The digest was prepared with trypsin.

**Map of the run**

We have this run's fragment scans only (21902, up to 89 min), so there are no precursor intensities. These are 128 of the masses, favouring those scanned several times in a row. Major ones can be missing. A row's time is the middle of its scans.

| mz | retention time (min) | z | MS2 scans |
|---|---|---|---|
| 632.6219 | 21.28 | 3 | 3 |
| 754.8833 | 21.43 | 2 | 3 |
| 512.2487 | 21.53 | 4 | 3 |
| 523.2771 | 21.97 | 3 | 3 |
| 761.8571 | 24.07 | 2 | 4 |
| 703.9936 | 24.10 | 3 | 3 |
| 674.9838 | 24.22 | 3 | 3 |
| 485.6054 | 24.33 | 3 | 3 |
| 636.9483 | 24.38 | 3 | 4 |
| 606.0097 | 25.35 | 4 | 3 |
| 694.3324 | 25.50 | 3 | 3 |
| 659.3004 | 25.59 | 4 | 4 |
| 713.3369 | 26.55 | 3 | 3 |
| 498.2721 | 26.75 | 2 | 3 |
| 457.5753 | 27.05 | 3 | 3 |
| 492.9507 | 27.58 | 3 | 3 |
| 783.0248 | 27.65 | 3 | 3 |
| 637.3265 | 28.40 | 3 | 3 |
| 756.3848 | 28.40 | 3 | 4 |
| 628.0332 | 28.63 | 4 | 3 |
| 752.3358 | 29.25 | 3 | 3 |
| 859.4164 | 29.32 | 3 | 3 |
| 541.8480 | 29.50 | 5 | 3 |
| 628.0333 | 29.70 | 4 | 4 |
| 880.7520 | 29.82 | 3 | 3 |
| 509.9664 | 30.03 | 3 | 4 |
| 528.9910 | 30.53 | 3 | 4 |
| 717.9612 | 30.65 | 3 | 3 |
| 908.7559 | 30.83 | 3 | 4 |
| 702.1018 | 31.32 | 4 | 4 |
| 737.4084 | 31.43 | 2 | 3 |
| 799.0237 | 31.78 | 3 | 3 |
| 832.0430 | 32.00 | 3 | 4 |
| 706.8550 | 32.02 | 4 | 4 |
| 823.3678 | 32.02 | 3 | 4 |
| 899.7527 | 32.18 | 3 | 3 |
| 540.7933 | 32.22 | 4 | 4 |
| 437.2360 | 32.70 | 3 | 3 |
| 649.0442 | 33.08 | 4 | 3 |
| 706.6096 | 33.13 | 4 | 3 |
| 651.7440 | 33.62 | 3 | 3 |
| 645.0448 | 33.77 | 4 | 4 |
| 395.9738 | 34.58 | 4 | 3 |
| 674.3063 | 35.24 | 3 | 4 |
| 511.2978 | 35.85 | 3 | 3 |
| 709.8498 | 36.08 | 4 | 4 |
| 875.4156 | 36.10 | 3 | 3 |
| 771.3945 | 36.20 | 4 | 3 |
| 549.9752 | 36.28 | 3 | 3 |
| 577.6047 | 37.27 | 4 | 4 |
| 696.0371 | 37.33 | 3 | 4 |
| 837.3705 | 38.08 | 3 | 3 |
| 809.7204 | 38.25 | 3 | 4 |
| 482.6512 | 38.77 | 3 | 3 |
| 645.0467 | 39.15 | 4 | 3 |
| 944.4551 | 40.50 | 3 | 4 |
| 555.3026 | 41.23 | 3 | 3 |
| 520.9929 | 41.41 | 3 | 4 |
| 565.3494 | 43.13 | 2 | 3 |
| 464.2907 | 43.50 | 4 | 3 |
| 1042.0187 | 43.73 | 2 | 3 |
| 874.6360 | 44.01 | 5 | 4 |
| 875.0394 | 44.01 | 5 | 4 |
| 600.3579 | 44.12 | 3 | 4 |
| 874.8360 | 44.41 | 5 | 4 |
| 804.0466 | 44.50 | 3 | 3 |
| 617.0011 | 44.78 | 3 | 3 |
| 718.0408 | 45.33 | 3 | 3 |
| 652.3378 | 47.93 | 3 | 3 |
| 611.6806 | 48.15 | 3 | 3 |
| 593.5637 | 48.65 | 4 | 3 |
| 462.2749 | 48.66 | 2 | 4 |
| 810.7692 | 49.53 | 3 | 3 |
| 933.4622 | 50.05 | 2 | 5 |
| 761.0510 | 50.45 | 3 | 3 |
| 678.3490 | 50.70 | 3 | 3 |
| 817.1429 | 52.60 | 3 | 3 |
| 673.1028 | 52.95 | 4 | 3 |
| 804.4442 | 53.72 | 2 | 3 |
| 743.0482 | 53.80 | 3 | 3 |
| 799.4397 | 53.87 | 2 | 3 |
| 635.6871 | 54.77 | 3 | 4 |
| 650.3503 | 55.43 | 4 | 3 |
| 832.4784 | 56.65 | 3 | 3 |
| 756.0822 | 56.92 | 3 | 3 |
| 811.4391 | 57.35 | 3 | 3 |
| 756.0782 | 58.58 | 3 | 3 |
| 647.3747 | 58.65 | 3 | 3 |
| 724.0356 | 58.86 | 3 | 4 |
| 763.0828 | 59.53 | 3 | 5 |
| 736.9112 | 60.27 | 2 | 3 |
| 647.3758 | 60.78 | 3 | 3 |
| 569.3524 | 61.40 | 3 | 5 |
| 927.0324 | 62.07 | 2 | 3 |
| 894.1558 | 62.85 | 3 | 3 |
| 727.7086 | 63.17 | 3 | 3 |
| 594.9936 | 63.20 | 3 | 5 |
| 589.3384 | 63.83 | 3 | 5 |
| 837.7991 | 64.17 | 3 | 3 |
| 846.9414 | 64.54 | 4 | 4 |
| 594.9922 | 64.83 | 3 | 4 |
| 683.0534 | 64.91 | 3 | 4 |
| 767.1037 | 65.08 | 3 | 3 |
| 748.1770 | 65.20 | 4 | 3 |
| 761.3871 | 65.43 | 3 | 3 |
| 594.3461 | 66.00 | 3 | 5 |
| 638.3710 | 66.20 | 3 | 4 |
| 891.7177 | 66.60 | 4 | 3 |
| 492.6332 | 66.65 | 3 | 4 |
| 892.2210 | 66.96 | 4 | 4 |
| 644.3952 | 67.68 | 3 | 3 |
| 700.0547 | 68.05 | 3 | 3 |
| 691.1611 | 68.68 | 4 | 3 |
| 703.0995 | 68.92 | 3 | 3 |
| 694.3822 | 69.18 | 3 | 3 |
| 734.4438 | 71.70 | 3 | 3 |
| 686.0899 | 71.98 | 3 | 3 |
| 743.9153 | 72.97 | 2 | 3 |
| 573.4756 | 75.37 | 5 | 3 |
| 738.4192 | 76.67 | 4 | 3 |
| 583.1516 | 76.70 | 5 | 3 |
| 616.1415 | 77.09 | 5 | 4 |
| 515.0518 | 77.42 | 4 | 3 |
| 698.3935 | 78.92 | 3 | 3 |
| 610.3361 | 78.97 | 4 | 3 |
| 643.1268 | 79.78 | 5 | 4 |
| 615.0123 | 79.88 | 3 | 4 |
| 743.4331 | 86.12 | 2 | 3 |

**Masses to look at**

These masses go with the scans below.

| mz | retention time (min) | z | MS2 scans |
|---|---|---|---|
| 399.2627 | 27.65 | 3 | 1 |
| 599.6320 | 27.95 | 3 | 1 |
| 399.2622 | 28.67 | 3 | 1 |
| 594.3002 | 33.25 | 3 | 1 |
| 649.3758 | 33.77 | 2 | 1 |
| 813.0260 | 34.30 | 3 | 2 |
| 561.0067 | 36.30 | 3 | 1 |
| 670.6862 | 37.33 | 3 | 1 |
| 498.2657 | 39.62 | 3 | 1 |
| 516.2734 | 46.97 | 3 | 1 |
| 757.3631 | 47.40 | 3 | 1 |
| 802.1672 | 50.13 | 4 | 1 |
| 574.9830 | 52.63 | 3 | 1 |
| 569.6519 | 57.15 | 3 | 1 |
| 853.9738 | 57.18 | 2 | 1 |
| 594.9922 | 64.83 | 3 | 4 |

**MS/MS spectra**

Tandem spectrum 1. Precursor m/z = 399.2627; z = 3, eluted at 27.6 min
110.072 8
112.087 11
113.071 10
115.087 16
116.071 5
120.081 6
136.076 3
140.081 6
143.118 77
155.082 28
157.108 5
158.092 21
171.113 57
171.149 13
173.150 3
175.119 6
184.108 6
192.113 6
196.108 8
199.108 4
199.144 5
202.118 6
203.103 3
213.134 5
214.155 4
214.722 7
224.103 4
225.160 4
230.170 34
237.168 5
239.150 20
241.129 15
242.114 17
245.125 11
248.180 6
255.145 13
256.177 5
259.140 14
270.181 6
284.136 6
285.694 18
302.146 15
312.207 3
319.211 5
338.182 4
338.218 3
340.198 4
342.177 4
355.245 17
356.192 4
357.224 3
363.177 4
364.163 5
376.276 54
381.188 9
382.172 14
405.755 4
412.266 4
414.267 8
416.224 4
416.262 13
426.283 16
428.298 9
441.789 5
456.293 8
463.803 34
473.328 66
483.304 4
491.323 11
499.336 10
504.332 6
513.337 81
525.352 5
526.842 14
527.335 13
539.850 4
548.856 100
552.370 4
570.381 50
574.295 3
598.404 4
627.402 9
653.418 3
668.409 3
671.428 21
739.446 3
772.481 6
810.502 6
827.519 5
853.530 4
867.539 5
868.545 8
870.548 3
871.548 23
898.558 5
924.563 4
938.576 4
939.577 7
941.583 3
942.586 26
Candidate: (+229.16)-VPVTPPK(+229.16)
Estimated confidence: 90%
Peaks accounted for: 376.276 y1, 473.328 y2, 237.168 y2²⁺, 570.381 y3, 285.694 y3²⁺, 671.428 y4, 552.370 y3-H2O, 653.418 y4-H2O, 230.170 cleaved tag

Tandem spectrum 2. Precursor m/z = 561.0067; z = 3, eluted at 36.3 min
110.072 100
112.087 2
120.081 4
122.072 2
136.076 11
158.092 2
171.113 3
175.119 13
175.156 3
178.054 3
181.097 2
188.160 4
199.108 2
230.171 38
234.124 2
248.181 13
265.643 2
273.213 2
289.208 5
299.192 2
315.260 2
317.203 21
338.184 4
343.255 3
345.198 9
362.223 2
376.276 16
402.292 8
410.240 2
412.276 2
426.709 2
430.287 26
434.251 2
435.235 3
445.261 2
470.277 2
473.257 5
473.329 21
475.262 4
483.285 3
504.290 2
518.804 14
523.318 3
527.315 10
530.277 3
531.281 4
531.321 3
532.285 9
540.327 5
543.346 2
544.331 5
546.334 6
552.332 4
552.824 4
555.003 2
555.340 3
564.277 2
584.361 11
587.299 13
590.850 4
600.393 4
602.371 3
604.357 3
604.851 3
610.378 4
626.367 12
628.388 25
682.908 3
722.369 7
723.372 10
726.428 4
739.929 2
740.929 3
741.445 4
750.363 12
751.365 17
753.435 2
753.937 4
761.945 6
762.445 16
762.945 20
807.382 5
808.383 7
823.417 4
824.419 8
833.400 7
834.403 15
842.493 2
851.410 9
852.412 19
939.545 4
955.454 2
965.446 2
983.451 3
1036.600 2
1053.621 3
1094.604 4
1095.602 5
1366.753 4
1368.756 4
Candidate: (+229.16)-SLPTPPTREPK(+229.16)
Estimated confidence: 99%
Peaks accounted for: 376.276 y1, 473.329 y2, 602.371 y3, 1053.621 y7, 527.315 y7²⁺, 626.367 y9²⁺, 682.908 y10²⁺, 317.203 b1, 430.287 b2, 628.388 b4, 540.327 b8²⁺, 604.851 b9²⁺, 584.361 y3-H2O, 741.445 y4-NH3, 842.493 y5-NH3, 939.545 y6-NH3, 470.277 y6-NH3²⁺, 1036.600 y7-NH3, 518.804 y7-NH3²⁺, 412.276 b2-H2O, 610.378 b4-H2O, 531.321 b8-H2O²⁺, 289.208 a1, 402.292 a2, 600.393 a4, 555.003 precursor-H2O³⁺, 112.087 immonium R-NH3, 230.171 cleaved tag, 555.340 precursor-H2O³⁺ iso1

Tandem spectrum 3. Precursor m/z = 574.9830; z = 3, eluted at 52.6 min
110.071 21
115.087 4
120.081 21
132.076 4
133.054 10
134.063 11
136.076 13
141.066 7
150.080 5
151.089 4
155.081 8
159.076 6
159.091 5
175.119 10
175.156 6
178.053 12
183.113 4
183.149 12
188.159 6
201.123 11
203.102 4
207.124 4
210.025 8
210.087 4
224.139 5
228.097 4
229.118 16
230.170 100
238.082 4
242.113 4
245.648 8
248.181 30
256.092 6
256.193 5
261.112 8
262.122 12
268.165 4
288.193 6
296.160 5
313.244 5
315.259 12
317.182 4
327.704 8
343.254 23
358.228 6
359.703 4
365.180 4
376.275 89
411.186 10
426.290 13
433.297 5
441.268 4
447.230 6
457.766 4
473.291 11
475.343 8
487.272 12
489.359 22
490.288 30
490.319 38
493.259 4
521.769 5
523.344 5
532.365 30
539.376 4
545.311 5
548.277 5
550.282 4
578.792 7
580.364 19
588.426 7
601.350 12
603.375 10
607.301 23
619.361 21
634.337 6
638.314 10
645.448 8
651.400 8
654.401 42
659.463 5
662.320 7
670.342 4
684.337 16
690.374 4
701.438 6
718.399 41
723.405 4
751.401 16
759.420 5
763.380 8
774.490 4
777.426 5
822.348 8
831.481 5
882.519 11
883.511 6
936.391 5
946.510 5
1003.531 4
Candidate: (+229.16)-IM(+15.99)IDLDGTENK(+229.16)
Estimated confidence: 99%
Peaks accounted for: 376.275 y1, 490.319 y2, 619.361 y3, 777.426 y5, 343.254 b1, 490.288 b2, 603.375 b3, 718.399 b4, 831.481 b5, 946.510 b6, 1003.531 b7, 473.291 y2-NH3, 601.350 y3-H2O, 759.420 y5-H2O, 426.290 b2-CH4SO, 539.376 b3-CH4SO, 654.401 b4-CH4SO, 315.259 a1, 230.170 cleaved tag
Probable second peptide in the scan: (+229.16)-TFC(+57.02)IPHGGGGPGMGPIGVK(+229.16)/4 at m/z 575.06, with 475.343 y2, 532.365 y3, 638.314 b3, 645.448 y4, 751.401 b4

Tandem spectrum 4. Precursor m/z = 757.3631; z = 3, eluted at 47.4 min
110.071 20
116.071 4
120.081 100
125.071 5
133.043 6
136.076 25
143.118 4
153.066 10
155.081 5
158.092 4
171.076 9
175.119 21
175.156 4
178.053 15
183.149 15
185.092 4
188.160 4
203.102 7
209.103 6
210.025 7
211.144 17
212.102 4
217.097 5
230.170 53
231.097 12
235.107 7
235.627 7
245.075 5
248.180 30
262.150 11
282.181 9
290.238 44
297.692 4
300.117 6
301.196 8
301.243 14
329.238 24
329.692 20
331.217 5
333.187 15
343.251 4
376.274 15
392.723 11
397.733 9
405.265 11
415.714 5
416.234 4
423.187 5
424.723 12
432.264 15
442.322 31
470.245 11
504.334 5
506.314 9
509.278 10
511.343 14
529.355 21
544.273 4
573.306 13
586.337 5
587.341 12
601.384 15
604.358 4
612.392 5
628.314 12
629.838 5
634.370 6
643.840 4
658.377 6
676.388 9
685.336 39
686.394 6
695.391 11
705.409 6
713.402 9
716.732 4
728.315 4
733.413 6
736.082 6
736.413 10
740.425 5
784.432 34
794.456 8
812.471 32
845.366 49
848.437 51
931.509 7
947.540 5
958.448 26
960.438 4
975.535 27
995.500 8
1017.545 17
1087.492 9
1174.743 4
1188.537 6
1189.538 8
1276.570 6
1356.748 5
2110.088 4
Candidate: (+229.16)-VLSM(+15.99)GDFSTELC(+57.02)GGTHASR
Estimated confidence: 99%
Peaks accounted for: 175.119 y1, 262.150 y2, 333.187 y3, 470.245 y4, 235.627 y4²⁺, 628.314 y6, 685.336 y7, 845.366 y8, 423.187 y8²⁺, 958.448 y9, 1087.492 y10, 1188.537 y11, 329.238 b1, 442.322 b2, 529.355 b3, 676.388 b4, 733.413 b5, 848.437 b6, 995.500 b7, 158.092 y1-NH3, 511.343 b3-H2O, 612.392 b4-CH4SO, 658.377 b4-H2O, 931.509 b7-CH4SO, 960.438 b16-H2O²⁺, 301.243 a1, 203.102 internal TE-CO, 209.103 internal HA, 217.097 internal FS-H2O, 231.097 internal TE, 235.107 internal FS, 110.071 immonium H, 120.081 immonium F, 133.043 immonium C(cam), 230.170 cleaved tag, 1189.538 y11 iso1

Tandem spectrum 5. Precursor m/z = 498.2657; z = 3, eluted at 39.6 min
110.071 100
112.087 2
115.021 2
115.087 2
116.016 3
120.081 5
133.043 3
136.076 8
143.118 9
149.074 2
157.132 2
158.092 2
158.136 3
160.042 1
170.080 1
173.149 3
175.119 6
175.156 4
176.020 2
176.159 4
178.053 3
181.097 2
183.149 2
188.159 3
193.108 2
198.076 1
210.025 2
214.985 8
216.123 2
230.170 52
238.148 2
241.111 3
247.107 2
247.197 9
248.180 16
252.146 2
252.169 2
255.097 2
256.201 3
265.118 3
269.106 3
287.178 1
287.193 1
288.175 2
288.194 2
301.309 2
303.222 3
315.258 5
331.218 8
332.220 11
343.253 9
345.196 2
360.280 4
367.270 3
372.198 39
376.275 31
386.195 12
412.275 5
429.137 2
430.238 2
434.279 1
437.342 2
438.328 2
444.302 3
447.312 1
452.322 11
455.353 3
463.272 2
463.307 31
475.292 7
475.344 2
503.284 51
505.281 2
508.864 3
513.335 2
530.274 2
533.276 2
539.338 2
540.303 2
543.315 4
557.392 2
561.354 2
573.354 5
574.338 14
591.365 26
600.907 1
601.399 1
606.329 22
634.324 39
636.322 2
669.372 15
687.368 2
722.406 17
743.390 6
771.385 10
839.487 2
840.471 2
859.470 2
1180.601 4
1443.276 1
Candidate: (+229.16)-LC(+57.02)MHMQSK(+229.16)
Estimated confidence: 99%
Peaks accounted for: 376.275 y1, 463.307 y2, 591.365 y3, 722.406 y4, 859.470 y5, 430.238 y5²⁺, 343.253 b1, 503.284 b2, 634.324 b3, 771.385 b4, 386.195 b4²⁺, 573.354 y3-H2O, 574.338 y3-NH3, 287.178 y3-H2O²⁺, 315.258 a1, 475.292 a2, 606.329 a3, 743.390 a4, 241.111 internal MH-CO, 269.106 internal MH, 429.137 internal C(+57.02)MH, 110.071 immonium H, 133.043 immonium C(cam), 230.170 cleaved tag

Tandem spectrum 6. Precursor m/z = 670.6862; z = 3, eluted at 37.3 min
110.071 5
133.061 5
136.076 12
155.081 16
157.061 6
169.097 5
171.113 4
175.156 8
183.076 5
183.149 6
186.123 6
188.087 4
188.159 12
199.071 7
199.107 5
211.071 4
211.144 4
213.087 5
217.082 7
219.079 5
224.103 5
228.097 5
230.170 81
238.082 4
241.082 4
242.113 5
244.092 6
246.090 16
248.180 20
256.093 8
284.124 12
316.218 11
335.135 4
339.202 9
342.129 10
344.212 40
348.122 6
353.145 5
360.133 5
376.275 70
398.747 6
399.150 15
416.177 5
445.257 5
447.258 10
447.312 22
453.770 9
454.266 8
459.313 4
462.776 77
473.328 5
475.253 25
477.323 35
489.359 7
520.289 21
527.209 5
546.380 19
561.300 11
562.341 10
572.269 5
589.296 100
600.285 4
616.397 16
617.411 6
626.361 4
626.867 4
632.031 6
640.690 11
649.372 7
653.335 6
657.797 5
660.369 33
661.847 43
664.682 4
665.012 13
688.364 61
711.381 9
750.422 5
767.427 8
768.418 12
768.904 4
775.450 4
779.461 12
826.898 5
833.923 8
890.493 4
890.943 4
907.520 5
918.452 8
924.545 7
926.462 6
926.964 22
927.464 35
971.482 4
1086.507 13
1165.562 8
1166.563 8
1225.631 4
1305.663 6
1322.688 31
Candidate: (+229.16)-NMNVPGEDQYRTK(+229.16)
Estimated confidence: 99%
Peaks accounted for: 376.275 y1, 477.323 y2, 398.747 y4²⁺, 924.545 y5, 462.776 y5²⁺, 520.289 y6²⁺, 1225.631 y8, 1322.688 y9, 661.847 y9²⁺, 711.381 y10²⁺, 833.923 y12²⁺, 344.212 b1, 475.253 b2, 589.296 b3, 688.364 b4, 971.482 b7, 1086.507 b8, 459.313 y2-H2O, 616.397 y3-NH3, 779.461 y4-NH3, 907.520 y5-NH3, 453.770 y5-H2O²⁺, 454.266 y5-NH3²⁺, 1305.663 y9-NH3, 653.335 y9-NH3²⁺, 572.269 b3-NH3, 316.218 a1, 447.258 a2, 561.300 a3, 660.369 a4, 664.682 precursor-H2O³⁺, 665.012 precursor-NH3³⁺, 155.081 internal PG, 244.092 internal DQ, 246.090 internal MN, 284.124 internal PGE, 399.150 internal PGED, 527.209 internal PGEDQ, 136.076 immonium Y, 230.170 cleaved tag

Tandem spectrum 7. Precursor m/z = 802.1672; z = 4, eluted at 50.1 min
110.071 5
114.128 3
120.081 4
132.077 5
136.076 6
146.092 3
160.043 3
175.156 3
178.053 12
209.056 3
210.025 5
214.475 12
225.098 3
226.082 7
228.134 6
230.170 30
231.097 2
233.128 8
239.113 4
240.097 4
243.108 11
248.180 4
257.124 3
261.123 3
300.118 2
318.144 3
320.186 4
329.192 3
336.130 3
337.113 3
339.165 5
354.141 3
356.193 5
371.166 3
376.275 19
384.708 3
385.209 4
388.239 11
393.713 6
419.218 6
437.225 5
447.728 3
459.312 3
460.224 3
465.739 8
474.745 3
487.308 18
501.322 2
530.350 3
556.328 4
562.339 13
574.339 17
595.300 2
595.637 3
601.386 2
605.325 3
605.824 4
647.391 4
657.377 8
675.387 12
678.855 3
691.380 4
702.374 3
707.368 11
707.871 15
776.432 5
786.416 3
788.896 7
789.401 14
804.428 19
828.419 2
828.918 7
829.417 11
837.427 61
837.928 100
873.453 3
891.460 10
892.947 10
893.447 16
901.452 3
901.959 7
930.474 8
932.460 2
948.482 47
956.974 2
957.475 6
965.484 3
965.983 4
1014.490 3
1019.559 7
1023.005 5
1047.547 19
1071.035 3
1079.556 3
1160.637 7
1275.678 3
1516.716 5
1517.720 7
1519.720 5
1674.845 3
Candidate: (+229.16)-GTVSTESGVLNQQPYGFNTRFEGEK(+229.16) picked at isotope +2
Estimated confidence: 85%
Other candidates: (+229.16)-GTVSTESGVLN(+0.98)QQPYGFNTRFEGEK(+229.16) picked at isotope +1, 10%
Peaks accounted for (best match): 376.275 y1, 562.339 y3, 691.380 y4, 605.325 y8²⁺, 678.855 y9²⁺, 707.368 y10²⁺, 788.896 y11²⁺, 837.427 y12²⁺, 901.452 y13²⁺, 965.484 y14²⁺, 388.239 b2, 487.308 b3, 574.339 b4, 675.387 b5, 804.428 b6, 891.460 b7, 948.482 b8, 1047.547 b9, 1160.637 b10, 828.419 y12-H2O²⁺, 828.918 y12-NH3²⁺, 892.947 y13-NH3²⁺, 956.974 y14-NH3²⁺, 556.328 b4-H2O, 657.377 b5-H2O, 786.416 b6-H2O, 873.453 b7-H2O, 930.474 b8-H2O, 459.312 a3, 647.391 a5, 776.432 a6, 1019.559 a9, 228.134 internal LN, 231.097 internal TE, 233.128 internal PY-CO, 243.108 internal NQ, 257.124 internal QQ, 261.123 internal PY, 318.144 internal PYG, 356.193 internal LNQ, 371.166 internal NQQ, 120.081 immonium F, 136.076 immonium Y, 230.170 cleaved tag, 605.824 y8²⁺ iso1, 707.871 y10²⁺ iso1, 789.401 y11²⁺ iso1, 829.417 y12-NH3²⁺ iso1, 837.928 y12²⁺ iso1, 893.447 y13-NH3²⁺ iso1, 901.959 y13²⁺ iso1, 957.475 y14-NH3²⁺ iso1, 965.983 y14²⁺ iso1

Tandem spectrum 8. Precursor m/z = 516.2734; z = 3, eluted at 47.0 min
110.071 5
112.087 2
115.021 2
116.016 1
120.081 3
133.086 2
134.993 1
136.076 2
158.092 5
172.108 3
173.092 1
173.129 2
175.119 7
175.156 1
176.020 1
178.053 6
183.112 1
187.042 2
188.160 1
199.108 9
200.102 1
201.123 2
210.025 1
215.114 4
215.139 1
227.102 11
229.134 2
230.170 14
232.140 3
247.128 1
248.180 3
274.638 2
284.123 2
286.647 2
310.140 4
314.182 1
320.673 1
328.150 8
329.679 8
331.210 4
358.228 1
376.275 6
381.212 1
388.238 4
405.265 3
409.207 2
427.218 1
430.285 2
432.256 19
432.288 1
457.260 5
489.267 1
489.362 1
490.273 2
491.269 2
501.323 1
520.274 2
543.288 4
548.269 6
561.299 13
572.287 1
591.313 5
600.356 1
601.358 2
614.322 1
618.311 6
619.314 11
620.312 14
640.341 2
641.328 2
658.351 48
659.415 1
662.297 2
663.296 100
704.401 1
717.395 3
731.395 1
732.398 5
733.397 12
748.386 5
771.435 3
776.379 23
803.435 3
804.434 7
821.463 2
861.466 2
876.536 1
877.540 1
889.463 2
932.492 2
Candidate: (+229.16)-TGC(+57.02)DLLPETVGR
Estimated confidence: 99%
Peaks accounted for: 175.119 y1, 232.140 y2, 331.210 y3, 432.256 y4, 561.299 y5, 658.351 y6, 329.679 y6²⁺, 771.435 y7, 388.238 b2, 548.269 b3, 663.296 b4, 776.379 b5, 889.463 b6, 158.092 y1-NH3, 215.114 y2-NH3, 314.182 y3-NH3, 543.288 y5-H2O, 640.341 y6-H2O, 641.328 y6-NH3, 320.673 y6-H2O²⁺, 491.269 y9-H2O²⁺, 520.274 a3, 748.386 a5, 861.466 a6, 173.129 internal TV-CO, 183.112 internal TV-H2O, 199.108 internal PE-CO, 201.123 internal TV, 227.102 internal PE, 310.140 internal PET-H2O, 328.150 internal PET, 427.218 internal PETV, 112.087 immonium R-NH3, 230.170 cleaved tag

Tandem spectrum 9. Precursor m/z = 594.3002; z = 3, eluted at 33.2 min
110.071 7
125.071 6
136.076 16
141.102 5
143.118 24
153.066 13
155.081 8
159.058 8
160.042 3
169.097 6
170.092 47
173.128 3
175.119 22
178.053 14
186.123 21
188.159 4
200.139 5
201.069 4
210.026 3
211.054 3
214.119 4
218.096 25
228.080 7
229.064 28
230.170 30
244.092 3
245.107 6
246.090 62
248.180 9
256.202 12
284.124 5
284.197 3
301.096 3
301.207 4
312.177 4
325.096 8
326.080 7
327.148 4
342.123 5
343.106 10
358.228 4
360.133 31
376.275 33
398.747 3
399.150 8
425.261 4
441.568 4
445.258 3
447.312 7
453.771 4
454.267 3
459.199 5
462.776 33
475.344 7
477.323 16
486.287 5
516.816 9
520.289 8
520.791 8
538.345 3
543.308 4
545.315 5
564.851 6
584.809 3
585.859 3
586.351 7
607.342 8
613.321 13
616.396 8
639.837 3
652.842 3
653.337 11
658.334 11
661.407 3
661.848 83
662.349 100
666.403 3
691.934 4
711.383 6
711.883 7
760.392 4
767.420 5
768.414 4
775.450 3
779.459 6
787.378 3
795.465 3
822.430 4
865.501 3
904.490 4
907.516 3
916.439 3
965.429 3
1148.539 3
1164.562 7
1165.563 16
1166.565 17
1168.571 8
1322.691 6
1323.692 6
Compared with scan 6, the neutral mass is about 229.16 Da lighter. Recurring here: scan 6's y1, y2, y4²⁺, y5²⁺, y6²⁺, y9, y9²⁺ and y10²⁺. Moved by the same mass: scan 6's b2 to 246.090, b3 to 360.133, b4 to 459.199.
Candidate: NMNVPGEDQYRTK(+229.16)
Estimated confidence: 99%
Peaks accounted for: 376.275 y1, 477.323 y2, 398.747 y4²⁺, 462.776 y5²⁺, 520.289 y6²⁺, 584.809 y7²⁺, 613.321 y8²⁺, 1322.691 y9, 661.848 y9²⁺, 711.383 y10²⁺, 246.090 b2, 360.133 b3, 459.199 b4, 616.396 y3-NH3, 779.459 y4-NH3, 907.516 y5-NH3, 453.771 y5-H2O²⁺, 454.267 y5-NH3²⁺, 652.842 y9-H2O²⁺, 653.337 y9-NH3²⁺, 228.080 b2-H2O, 229.064 b2-NH3, 342.123 b3-H2O, 343.106 b3-NH3, 218.096 a2, 155.081 internal PG, 186.123 internal NV-CO, 214.119 internal NV, 244.092 internal DQ, 284.124 internal PGE, 399.150 internal PGED, 136.076 immonium Y, 230.170 cleaved tag, 520.791 y6²⁺ iso1, 662.349 y9²⁺ iso1, 711.883 y10²⁺ iso1, 1323.692 y9 iso1

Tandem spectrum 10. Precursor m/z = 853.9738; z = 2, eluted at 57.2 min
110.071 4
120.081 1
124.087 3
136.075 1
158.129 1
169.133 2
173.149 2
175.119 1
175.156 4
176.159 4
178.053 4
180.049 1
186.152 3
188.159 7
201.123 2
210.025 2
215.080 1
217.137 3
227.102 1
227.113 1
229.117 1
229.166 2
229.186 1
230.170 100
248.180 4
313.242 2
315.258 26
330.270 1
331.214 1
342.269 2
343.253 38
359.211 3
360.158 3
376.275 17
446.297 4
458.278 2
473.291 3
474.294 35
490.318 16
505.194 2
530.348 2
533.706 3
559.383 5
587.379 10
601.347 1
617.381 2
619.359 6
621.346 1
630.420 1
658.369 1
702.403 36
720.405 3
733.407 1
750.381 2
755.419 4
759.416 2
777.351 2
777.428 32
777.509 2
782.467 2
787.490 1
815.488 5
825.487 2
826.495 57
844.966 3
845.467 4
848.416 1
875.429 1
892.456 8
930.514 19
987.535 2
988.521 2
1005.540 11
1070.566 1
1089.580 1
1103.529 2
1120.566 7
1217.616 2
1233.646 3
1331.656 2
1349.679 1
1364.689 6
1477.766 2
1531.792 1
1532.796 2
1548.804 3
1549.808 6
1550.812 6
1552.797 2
Relative to scan 3, this peptide measures about 15.99 Da lighter. Recurring here: that scan's b1, y1, y2, y3 and y5. Moved by the same mass: scan 3's b2 to 474.294, b3 to 587.379, b4 to 702.403, b5 to 815.488, b6 to 930.514.
Candidate: (+229.16)-IMIDLDGTENK(+229.16)
Estimated confidence: 99%
Peaks accounted for: 376.275 y1, 490.318 y2, 619.359 y3, 720.405 y4, 777.428 y5, 892.456 y6, 1005.540 y7, 1120.566 y8, 1233.646 y9, 1364.689 y10, 343.253 b1, 474.294 b2, 587.379 b3, 702.403 b4, 815.488 b5, 930.514 b6, 987.535 b7, 1217.616 b9, 473.291 y2-NH3, 601.347 y3-H2O, 759.416 y5-H2O, 875.429 y6-NH3, 988.521 y7-NH3, 1103.529 y8-NH3, 1070.566 b8-H2O, 315.258 a1, 446.297 a2, 559.383 a3, 787.490 a5, 844.966 precursor-H2O²⁺, 201.123 internal ID-CO, 229.117 internal ID, 360.158 internal MID, 230.170 cleaved tag, 845.467 precursor-H2O²⁺ iso1

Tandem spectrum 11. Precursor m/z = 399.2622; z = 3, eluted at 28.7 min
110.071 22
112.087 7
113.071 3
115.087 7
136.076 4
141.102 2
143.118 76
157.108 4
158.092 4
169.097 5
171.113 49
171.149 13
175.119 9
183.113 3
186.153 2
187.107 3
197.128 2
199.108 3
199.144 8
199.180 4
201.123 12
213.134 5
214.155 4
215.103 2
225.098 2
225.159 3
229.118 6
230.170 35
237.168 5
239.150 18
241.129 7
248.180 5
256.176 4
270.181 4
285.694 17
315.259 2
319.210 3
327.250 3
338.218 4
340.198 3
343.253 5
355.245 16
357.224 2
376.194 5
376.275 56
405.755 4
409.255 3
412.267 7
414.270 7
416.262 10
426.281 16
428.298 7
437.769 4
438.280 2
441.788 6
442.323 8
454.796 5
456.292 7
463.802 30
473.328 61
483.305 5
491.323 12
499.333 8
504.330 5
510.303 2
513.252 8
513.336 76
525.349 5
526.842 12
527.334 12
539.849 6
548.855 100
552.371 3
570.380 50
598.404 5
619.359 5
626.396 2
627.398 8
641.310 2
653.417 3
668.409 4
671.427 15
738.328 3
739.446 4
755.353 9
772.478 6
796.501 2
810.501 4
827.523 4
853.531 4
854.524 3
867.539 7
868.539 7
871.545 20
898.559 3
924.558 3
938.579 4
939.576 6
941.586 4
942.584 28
The same precursor as scan 1. Recurring here: scan 1's y1, y2, y2²⁺, y3, y3²⁺ and y4.
Candidate: (+229.16)-VPVTPPK(+229.16)
Estimated confidence: 90%
Peaks accounted for: 376.275 y1, 473.328 y2, 237.168 y2²⁺, 570.380 y3, 285.694 y3²⁺, 671.427 y4, 552.371 y3-H2O, 653.417 y4-H2O, 230.170 cleaved tag

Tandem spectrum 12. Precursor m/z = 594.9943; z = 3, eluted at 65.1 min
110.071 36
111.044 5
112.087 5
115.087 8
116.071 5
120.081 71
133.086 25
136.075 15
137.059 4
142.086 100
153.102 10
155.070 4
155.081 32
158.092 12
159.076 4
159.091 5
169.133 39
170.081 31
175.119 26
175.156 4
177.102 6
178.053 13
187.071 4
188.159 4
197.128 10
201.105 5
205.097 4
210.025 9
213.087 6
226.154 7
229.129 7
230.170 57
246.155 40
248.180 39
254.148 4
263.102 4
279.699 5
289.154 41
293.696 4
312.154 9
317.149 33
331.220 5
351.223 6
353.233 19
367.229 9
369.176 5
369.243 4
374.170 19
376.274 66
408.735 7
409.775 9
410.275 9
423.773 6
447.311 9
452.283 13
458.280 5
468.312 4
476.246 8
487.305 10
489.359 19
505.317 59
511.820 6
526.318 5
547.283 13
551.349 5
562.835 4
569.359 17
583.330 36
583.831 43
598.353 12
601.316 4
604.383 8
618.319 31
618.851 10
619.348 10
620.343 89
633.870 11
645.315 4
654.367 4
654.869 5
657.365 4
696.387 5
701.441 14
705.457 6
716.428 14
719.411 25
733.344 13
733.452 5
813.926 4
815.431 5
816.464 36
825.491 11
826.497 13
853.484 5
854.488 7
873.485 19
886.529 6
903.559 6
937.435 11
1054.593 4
Candidate: (+229.16)-RVTFLGFDAATEAR
Estimated confidence: 99%
Peaks accounted for: 175.119 y1, 246.155 y2, 476.246 y4, 547.283 y5, 618.319 y6, 733.344 y7, 937.435 y9, 293.696 b3²⁺, 733.452 b4, 367.229 b4²⁺, 423.773 b5²⁺, 903.559 b6, 452.283 b6²⁺, 583.330 b8²⁺, 618.851 b9²⁺, 654.367 b10²⁺, 158.092 y1-NH3, 229.129 y2-NH3, 468.312 b2-NH3, 569.359 b3-NH3, 716.428 b4-NH3, 886.529 b6-NH3, 705.457 a4, 112.087 immonium R-NH3, 120.081 immonium F, 230.170 cleaved tag, 583.831 b8²⁺ iso1, 619.348 b9²⁺ iso1, 654.869 b10²⁺ iso1

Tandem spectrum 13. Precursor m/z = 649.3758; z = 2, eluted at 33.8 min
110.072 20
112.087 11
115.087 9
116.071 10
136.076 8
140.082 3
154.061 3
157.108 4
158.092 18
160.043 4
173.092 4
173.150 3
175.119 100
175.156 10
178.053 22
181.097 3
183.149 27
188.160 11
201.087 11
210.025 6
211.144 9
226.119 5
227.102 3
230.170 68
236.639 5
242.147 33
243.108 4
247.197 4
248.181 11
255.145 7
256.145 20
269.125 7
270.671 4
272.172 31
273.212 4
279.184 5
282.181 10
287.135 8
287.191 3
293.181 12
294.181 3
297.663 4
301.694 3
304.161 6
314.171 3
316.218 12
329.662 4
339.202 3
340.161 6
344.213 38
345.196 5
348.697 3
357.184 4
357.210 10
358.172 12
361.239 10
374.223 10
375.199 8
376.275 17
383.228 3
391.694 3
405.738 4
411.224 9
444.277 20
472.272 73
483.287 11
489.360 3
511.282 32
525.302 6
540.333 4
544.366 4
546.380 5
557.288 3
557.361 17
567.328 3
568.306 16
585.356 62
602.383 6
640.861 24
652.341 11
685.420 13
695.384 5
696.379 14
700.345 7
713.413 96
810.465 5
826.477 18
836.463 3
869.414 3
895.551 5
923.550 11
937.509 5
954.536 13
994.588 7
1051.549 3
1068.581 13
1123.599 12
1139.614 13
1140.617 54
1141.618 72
Candidate: (+229.16)-NQIQPIAER
Estimated confidence: 99%
Peaks accounted for: 175.119 y1, 304.161 y2, 375.199 y3, 826.477 y7, 954.536 y8, 344.213 b1, 472.272 b2, 585.356 b3, 713.413 b4, 810.465 b5, 923.550 b6, 994.588 b7, 157.108 y1-H2O, 158.092 y1-NH3, 287.135 y2-NH3, 357.184 y3-H2O, 358.172 y3-NH3, 567.328 y5-H2O, 568.306 y5-NH3, 695.384 y6-H2O, 937.509 y8-NH3, 316.218 a1, 444.277 a2, 557.361 a3, 685.420 a4, 895.551 a6, 640.861 precursor-NH3²⁺, 173.092 internal AE-CO, 183.149 internal PI-CO, 201.087 internal AE, 211.144 internal PI, 226.119 internal QP, 242.147 internal QI, 282.181 internal PIA, 314.171 internal IAE, 339.202 internal IQP, 411.224 internal PIAE, 112.087 immonium R-NH3, 230.170 cleaved tag

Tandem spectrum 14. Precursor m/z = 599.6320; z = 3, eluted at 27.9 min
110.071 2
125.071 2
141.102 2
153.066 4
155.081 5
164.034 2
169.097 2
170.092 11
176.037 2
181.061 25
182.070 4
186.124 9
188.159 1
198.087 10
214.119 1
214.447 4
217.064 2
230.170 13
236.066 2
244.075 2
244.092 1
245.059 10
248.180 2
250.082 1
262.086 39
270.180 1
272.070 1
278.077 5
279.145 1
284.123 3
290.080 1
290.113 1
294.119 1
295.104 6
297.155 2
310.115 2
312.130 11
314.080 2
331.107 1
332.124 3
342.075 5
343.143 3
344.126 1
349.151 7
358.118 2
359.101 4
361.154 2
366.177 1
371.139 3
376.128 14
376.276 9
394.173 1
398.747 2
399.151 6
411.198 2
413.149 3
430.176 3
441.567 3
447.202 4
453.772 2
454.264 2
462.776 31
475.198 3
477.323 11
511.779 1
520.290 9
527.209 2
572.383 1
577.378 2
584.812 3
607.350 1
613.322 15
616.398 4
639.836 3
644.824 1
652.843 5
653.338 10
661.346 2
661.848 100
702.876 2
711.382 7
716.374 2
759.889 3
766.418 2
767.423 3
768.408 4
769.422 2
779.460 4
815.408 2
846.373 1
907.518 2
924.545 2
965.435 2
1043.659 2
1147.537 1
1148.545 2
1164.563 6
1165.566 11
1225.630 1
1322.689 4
Compared with scan 9, the neutral mass is about 16.00 Da heavier. Shared peaks include scan 9's y4²⁺, y5²⁺, y6²⁺, y7²⁺, y8²⁺, y9, y9²⁺ and y10²⁺. Moved by the same mass: that scan's b2 to 262.086, b3 to 376.128, b4 to 475.198.
Candidate: NM(+15.99)NVPGEDQYRTK(+229.16)
Estimated confidence: 99%
Peaks accounted for: 376.276 y1, 477.323 y2, 398.747 y4²⁺, 924.545 y5, 462.776 y5²⁺, 520.290 y6²⁺, 584.812 y7²⁺, 1225.630 y8, 613.322 y8²⁺, 1322.689 y9, 661.848 y9²⁺, 711.382 y10²⁺, 768.408 y11²⁺, 262.086 b2, 376.128 b3, 475.198 b4, 616.398 y3-NH3, 779.460 y4-NH3, 907.518 y5-NH3, 453.772 y5-H2O²⁺, 454.264 y5-NH3²⁺, 511.779 y6-NH3²⁺, 652.843 y9-H2O²⁺, 653.338 y9-NH3²⁺, 702.876 y10-NH3²⁺, 759.889 y11-NH3²⁺, 198.087 b2-CH4SO, 244.075 b2-H2O, 245.059 b2-NH3, 312.130 b3-CH4SO, 358.118 b3-H2O, 359.101 b3-NH3, 411.198 b4-CH4SO, 447.202 a4, 155.081 internal PG, 186.124 internal NV-CO, 214.119 internal NV, 244.092 internal DQ, 284.123 internal PGE, 361.154 internal M(+15.99)NV, 399.151 internal PGED, 527.209 internal PGEDQ, 230.170 cleaved tag

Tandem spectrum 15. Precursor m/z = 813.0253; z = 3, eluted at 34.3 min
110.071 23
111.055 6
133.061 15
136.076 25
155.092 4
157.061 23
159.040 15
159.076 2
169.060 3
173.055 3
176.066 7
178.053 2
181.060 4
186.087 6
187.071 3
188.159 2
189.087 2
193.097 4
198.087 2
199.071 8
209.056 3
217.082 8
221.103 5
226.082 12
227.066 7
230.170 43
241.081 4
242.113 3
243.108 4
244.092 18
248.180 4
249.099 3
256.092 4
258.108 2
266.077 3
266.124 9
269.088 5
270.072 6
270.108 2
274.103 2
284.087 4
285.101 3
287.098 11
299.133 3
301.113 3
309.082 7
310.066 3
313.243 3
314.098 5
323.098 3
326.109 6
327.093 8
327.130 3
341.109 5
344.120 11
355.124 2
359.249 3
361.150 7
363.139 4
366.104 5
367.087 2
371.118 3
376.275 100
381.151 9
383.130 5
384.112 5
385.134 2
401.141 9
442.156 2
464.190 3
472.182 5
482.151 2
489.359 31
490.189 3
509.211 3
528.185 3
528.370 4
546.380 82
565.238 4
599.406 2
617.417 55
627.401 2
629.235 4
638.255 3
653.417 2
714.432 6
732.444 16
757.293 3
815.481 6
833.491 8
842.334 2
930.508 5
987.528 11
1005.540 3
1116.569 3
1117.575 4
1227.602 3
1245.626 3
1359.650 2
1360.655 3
Candidate: none found

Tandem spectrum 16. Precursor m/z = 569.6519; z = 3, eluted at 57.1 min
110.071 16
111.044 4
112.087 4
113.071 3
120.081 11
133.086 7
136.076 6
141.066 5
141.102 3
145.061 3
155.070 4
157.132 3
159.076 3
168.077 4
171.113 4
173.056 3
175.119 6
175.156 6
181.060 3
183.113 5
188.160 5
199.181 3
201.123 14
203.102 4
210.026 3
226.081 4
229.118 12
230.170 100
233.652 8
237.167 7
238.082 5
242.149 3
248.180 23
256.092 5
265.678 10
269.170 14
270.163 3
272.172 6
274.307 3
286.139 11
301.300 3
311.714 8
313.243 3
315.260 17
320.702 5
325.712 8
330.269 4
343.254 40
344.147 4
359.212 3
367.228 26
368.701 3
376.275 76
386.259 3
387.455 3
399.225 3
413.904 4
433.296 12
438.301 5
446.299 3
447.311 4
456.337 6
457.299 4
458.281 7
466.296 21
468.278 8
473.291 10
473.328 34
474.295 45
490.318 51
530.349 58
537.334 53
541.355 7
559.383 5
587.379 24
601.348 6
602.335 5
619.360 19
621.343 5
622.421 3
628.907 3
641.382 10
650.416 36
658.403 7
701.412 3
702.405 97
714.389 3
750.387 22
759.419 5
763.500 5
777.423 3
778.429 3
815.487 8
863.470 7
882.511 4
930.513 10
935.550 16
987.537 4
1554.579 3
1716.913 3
The same neutral mass as scan 10, at another charge and at about the same time. Shared peaks include scan 10's b4, b5, b6, b7, y1, y2, y3 and y5.
Candidate: (+229.16)-IMIDLDGTENK(+229.16)
Estimated confidence: 99%
Peaks accounted for: 376.275 y1, 490.318 y2, 619.360 y3, 777.423 y5, 343.254 b1, 474.295 b2, 587.379 b3, 702.405 b4, 815.487 b5, 930.513 b6, 987.537 b7, 473.291 y2-NH3, 601.348 y3-H2O, 602.335 y3-NH3, 759.419 y5-H2O, 315.260 a1, 446.299 a2, 559.383 a3, 286.139 internal LDG, 344.147 internal DLD, 230.170 cleaved tag
Probable second peptide in the scan: (+229.16)-HVAILGDLQGPK(+229.16)/3 at m/z 569.35, with 466.296 b2, 473.328 y2, 530.349 y3, 537.334 b3, 650.416 b4, 658.403 y4, 763.500 b5, 935.550 b7

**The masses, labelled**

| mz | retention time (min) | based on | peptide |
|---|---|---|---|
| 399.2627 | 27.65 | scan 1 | (+229.16)-VPVTPPK(+229.16) |
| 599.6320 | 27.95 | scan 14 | NM(+15.99)NVPGEDQYRTK(+229.16) |
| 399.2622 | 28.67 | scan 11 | (+229.16)-VPVTPPK(+229.16) |
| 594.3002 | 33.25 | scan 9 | NMNVPGEDQYRTK(+229.16) |
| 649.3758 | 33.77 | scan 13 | (+229.16)-NQIQPIAER |
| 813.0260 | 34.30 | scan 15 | unknown |
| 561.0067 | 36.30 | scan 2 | (+229.16)-SLPTPPTREPK(+229.16) |
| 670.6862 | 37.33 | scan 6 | (+229.16)-NMNVPGEDQYRTK(+229.16) |
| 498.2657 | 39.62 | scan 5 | (+229.16)-LC(+57.02)MHMQSK(+229.16) |
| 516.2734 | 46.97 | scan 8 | (+229.16)-TGC(+57.02)DLLPETVGR |
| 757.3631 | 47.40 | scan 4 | (+229.16)-VLSM(+15.99)GDFSTELC(+57.02)GGTHASR |
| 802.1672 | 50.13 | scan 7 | (+229.16)-GTVSTESGVLNQQPYGFNTRFEGEK(+229.16) picked at isotope +2 |
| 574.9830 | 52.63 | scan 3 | (+229.16)-IM(+15.99)IDLDGTENK(+229.16) |
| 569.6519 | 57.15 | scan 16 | (+229.16)-IMIDLDGTENK(+229.16) |
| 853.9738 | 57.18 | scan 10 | (+229.16)-IMIDLDGTENK(+229.16) |
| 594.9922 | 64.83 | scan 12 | (+229.16)-RVTFLGFDAATEAR |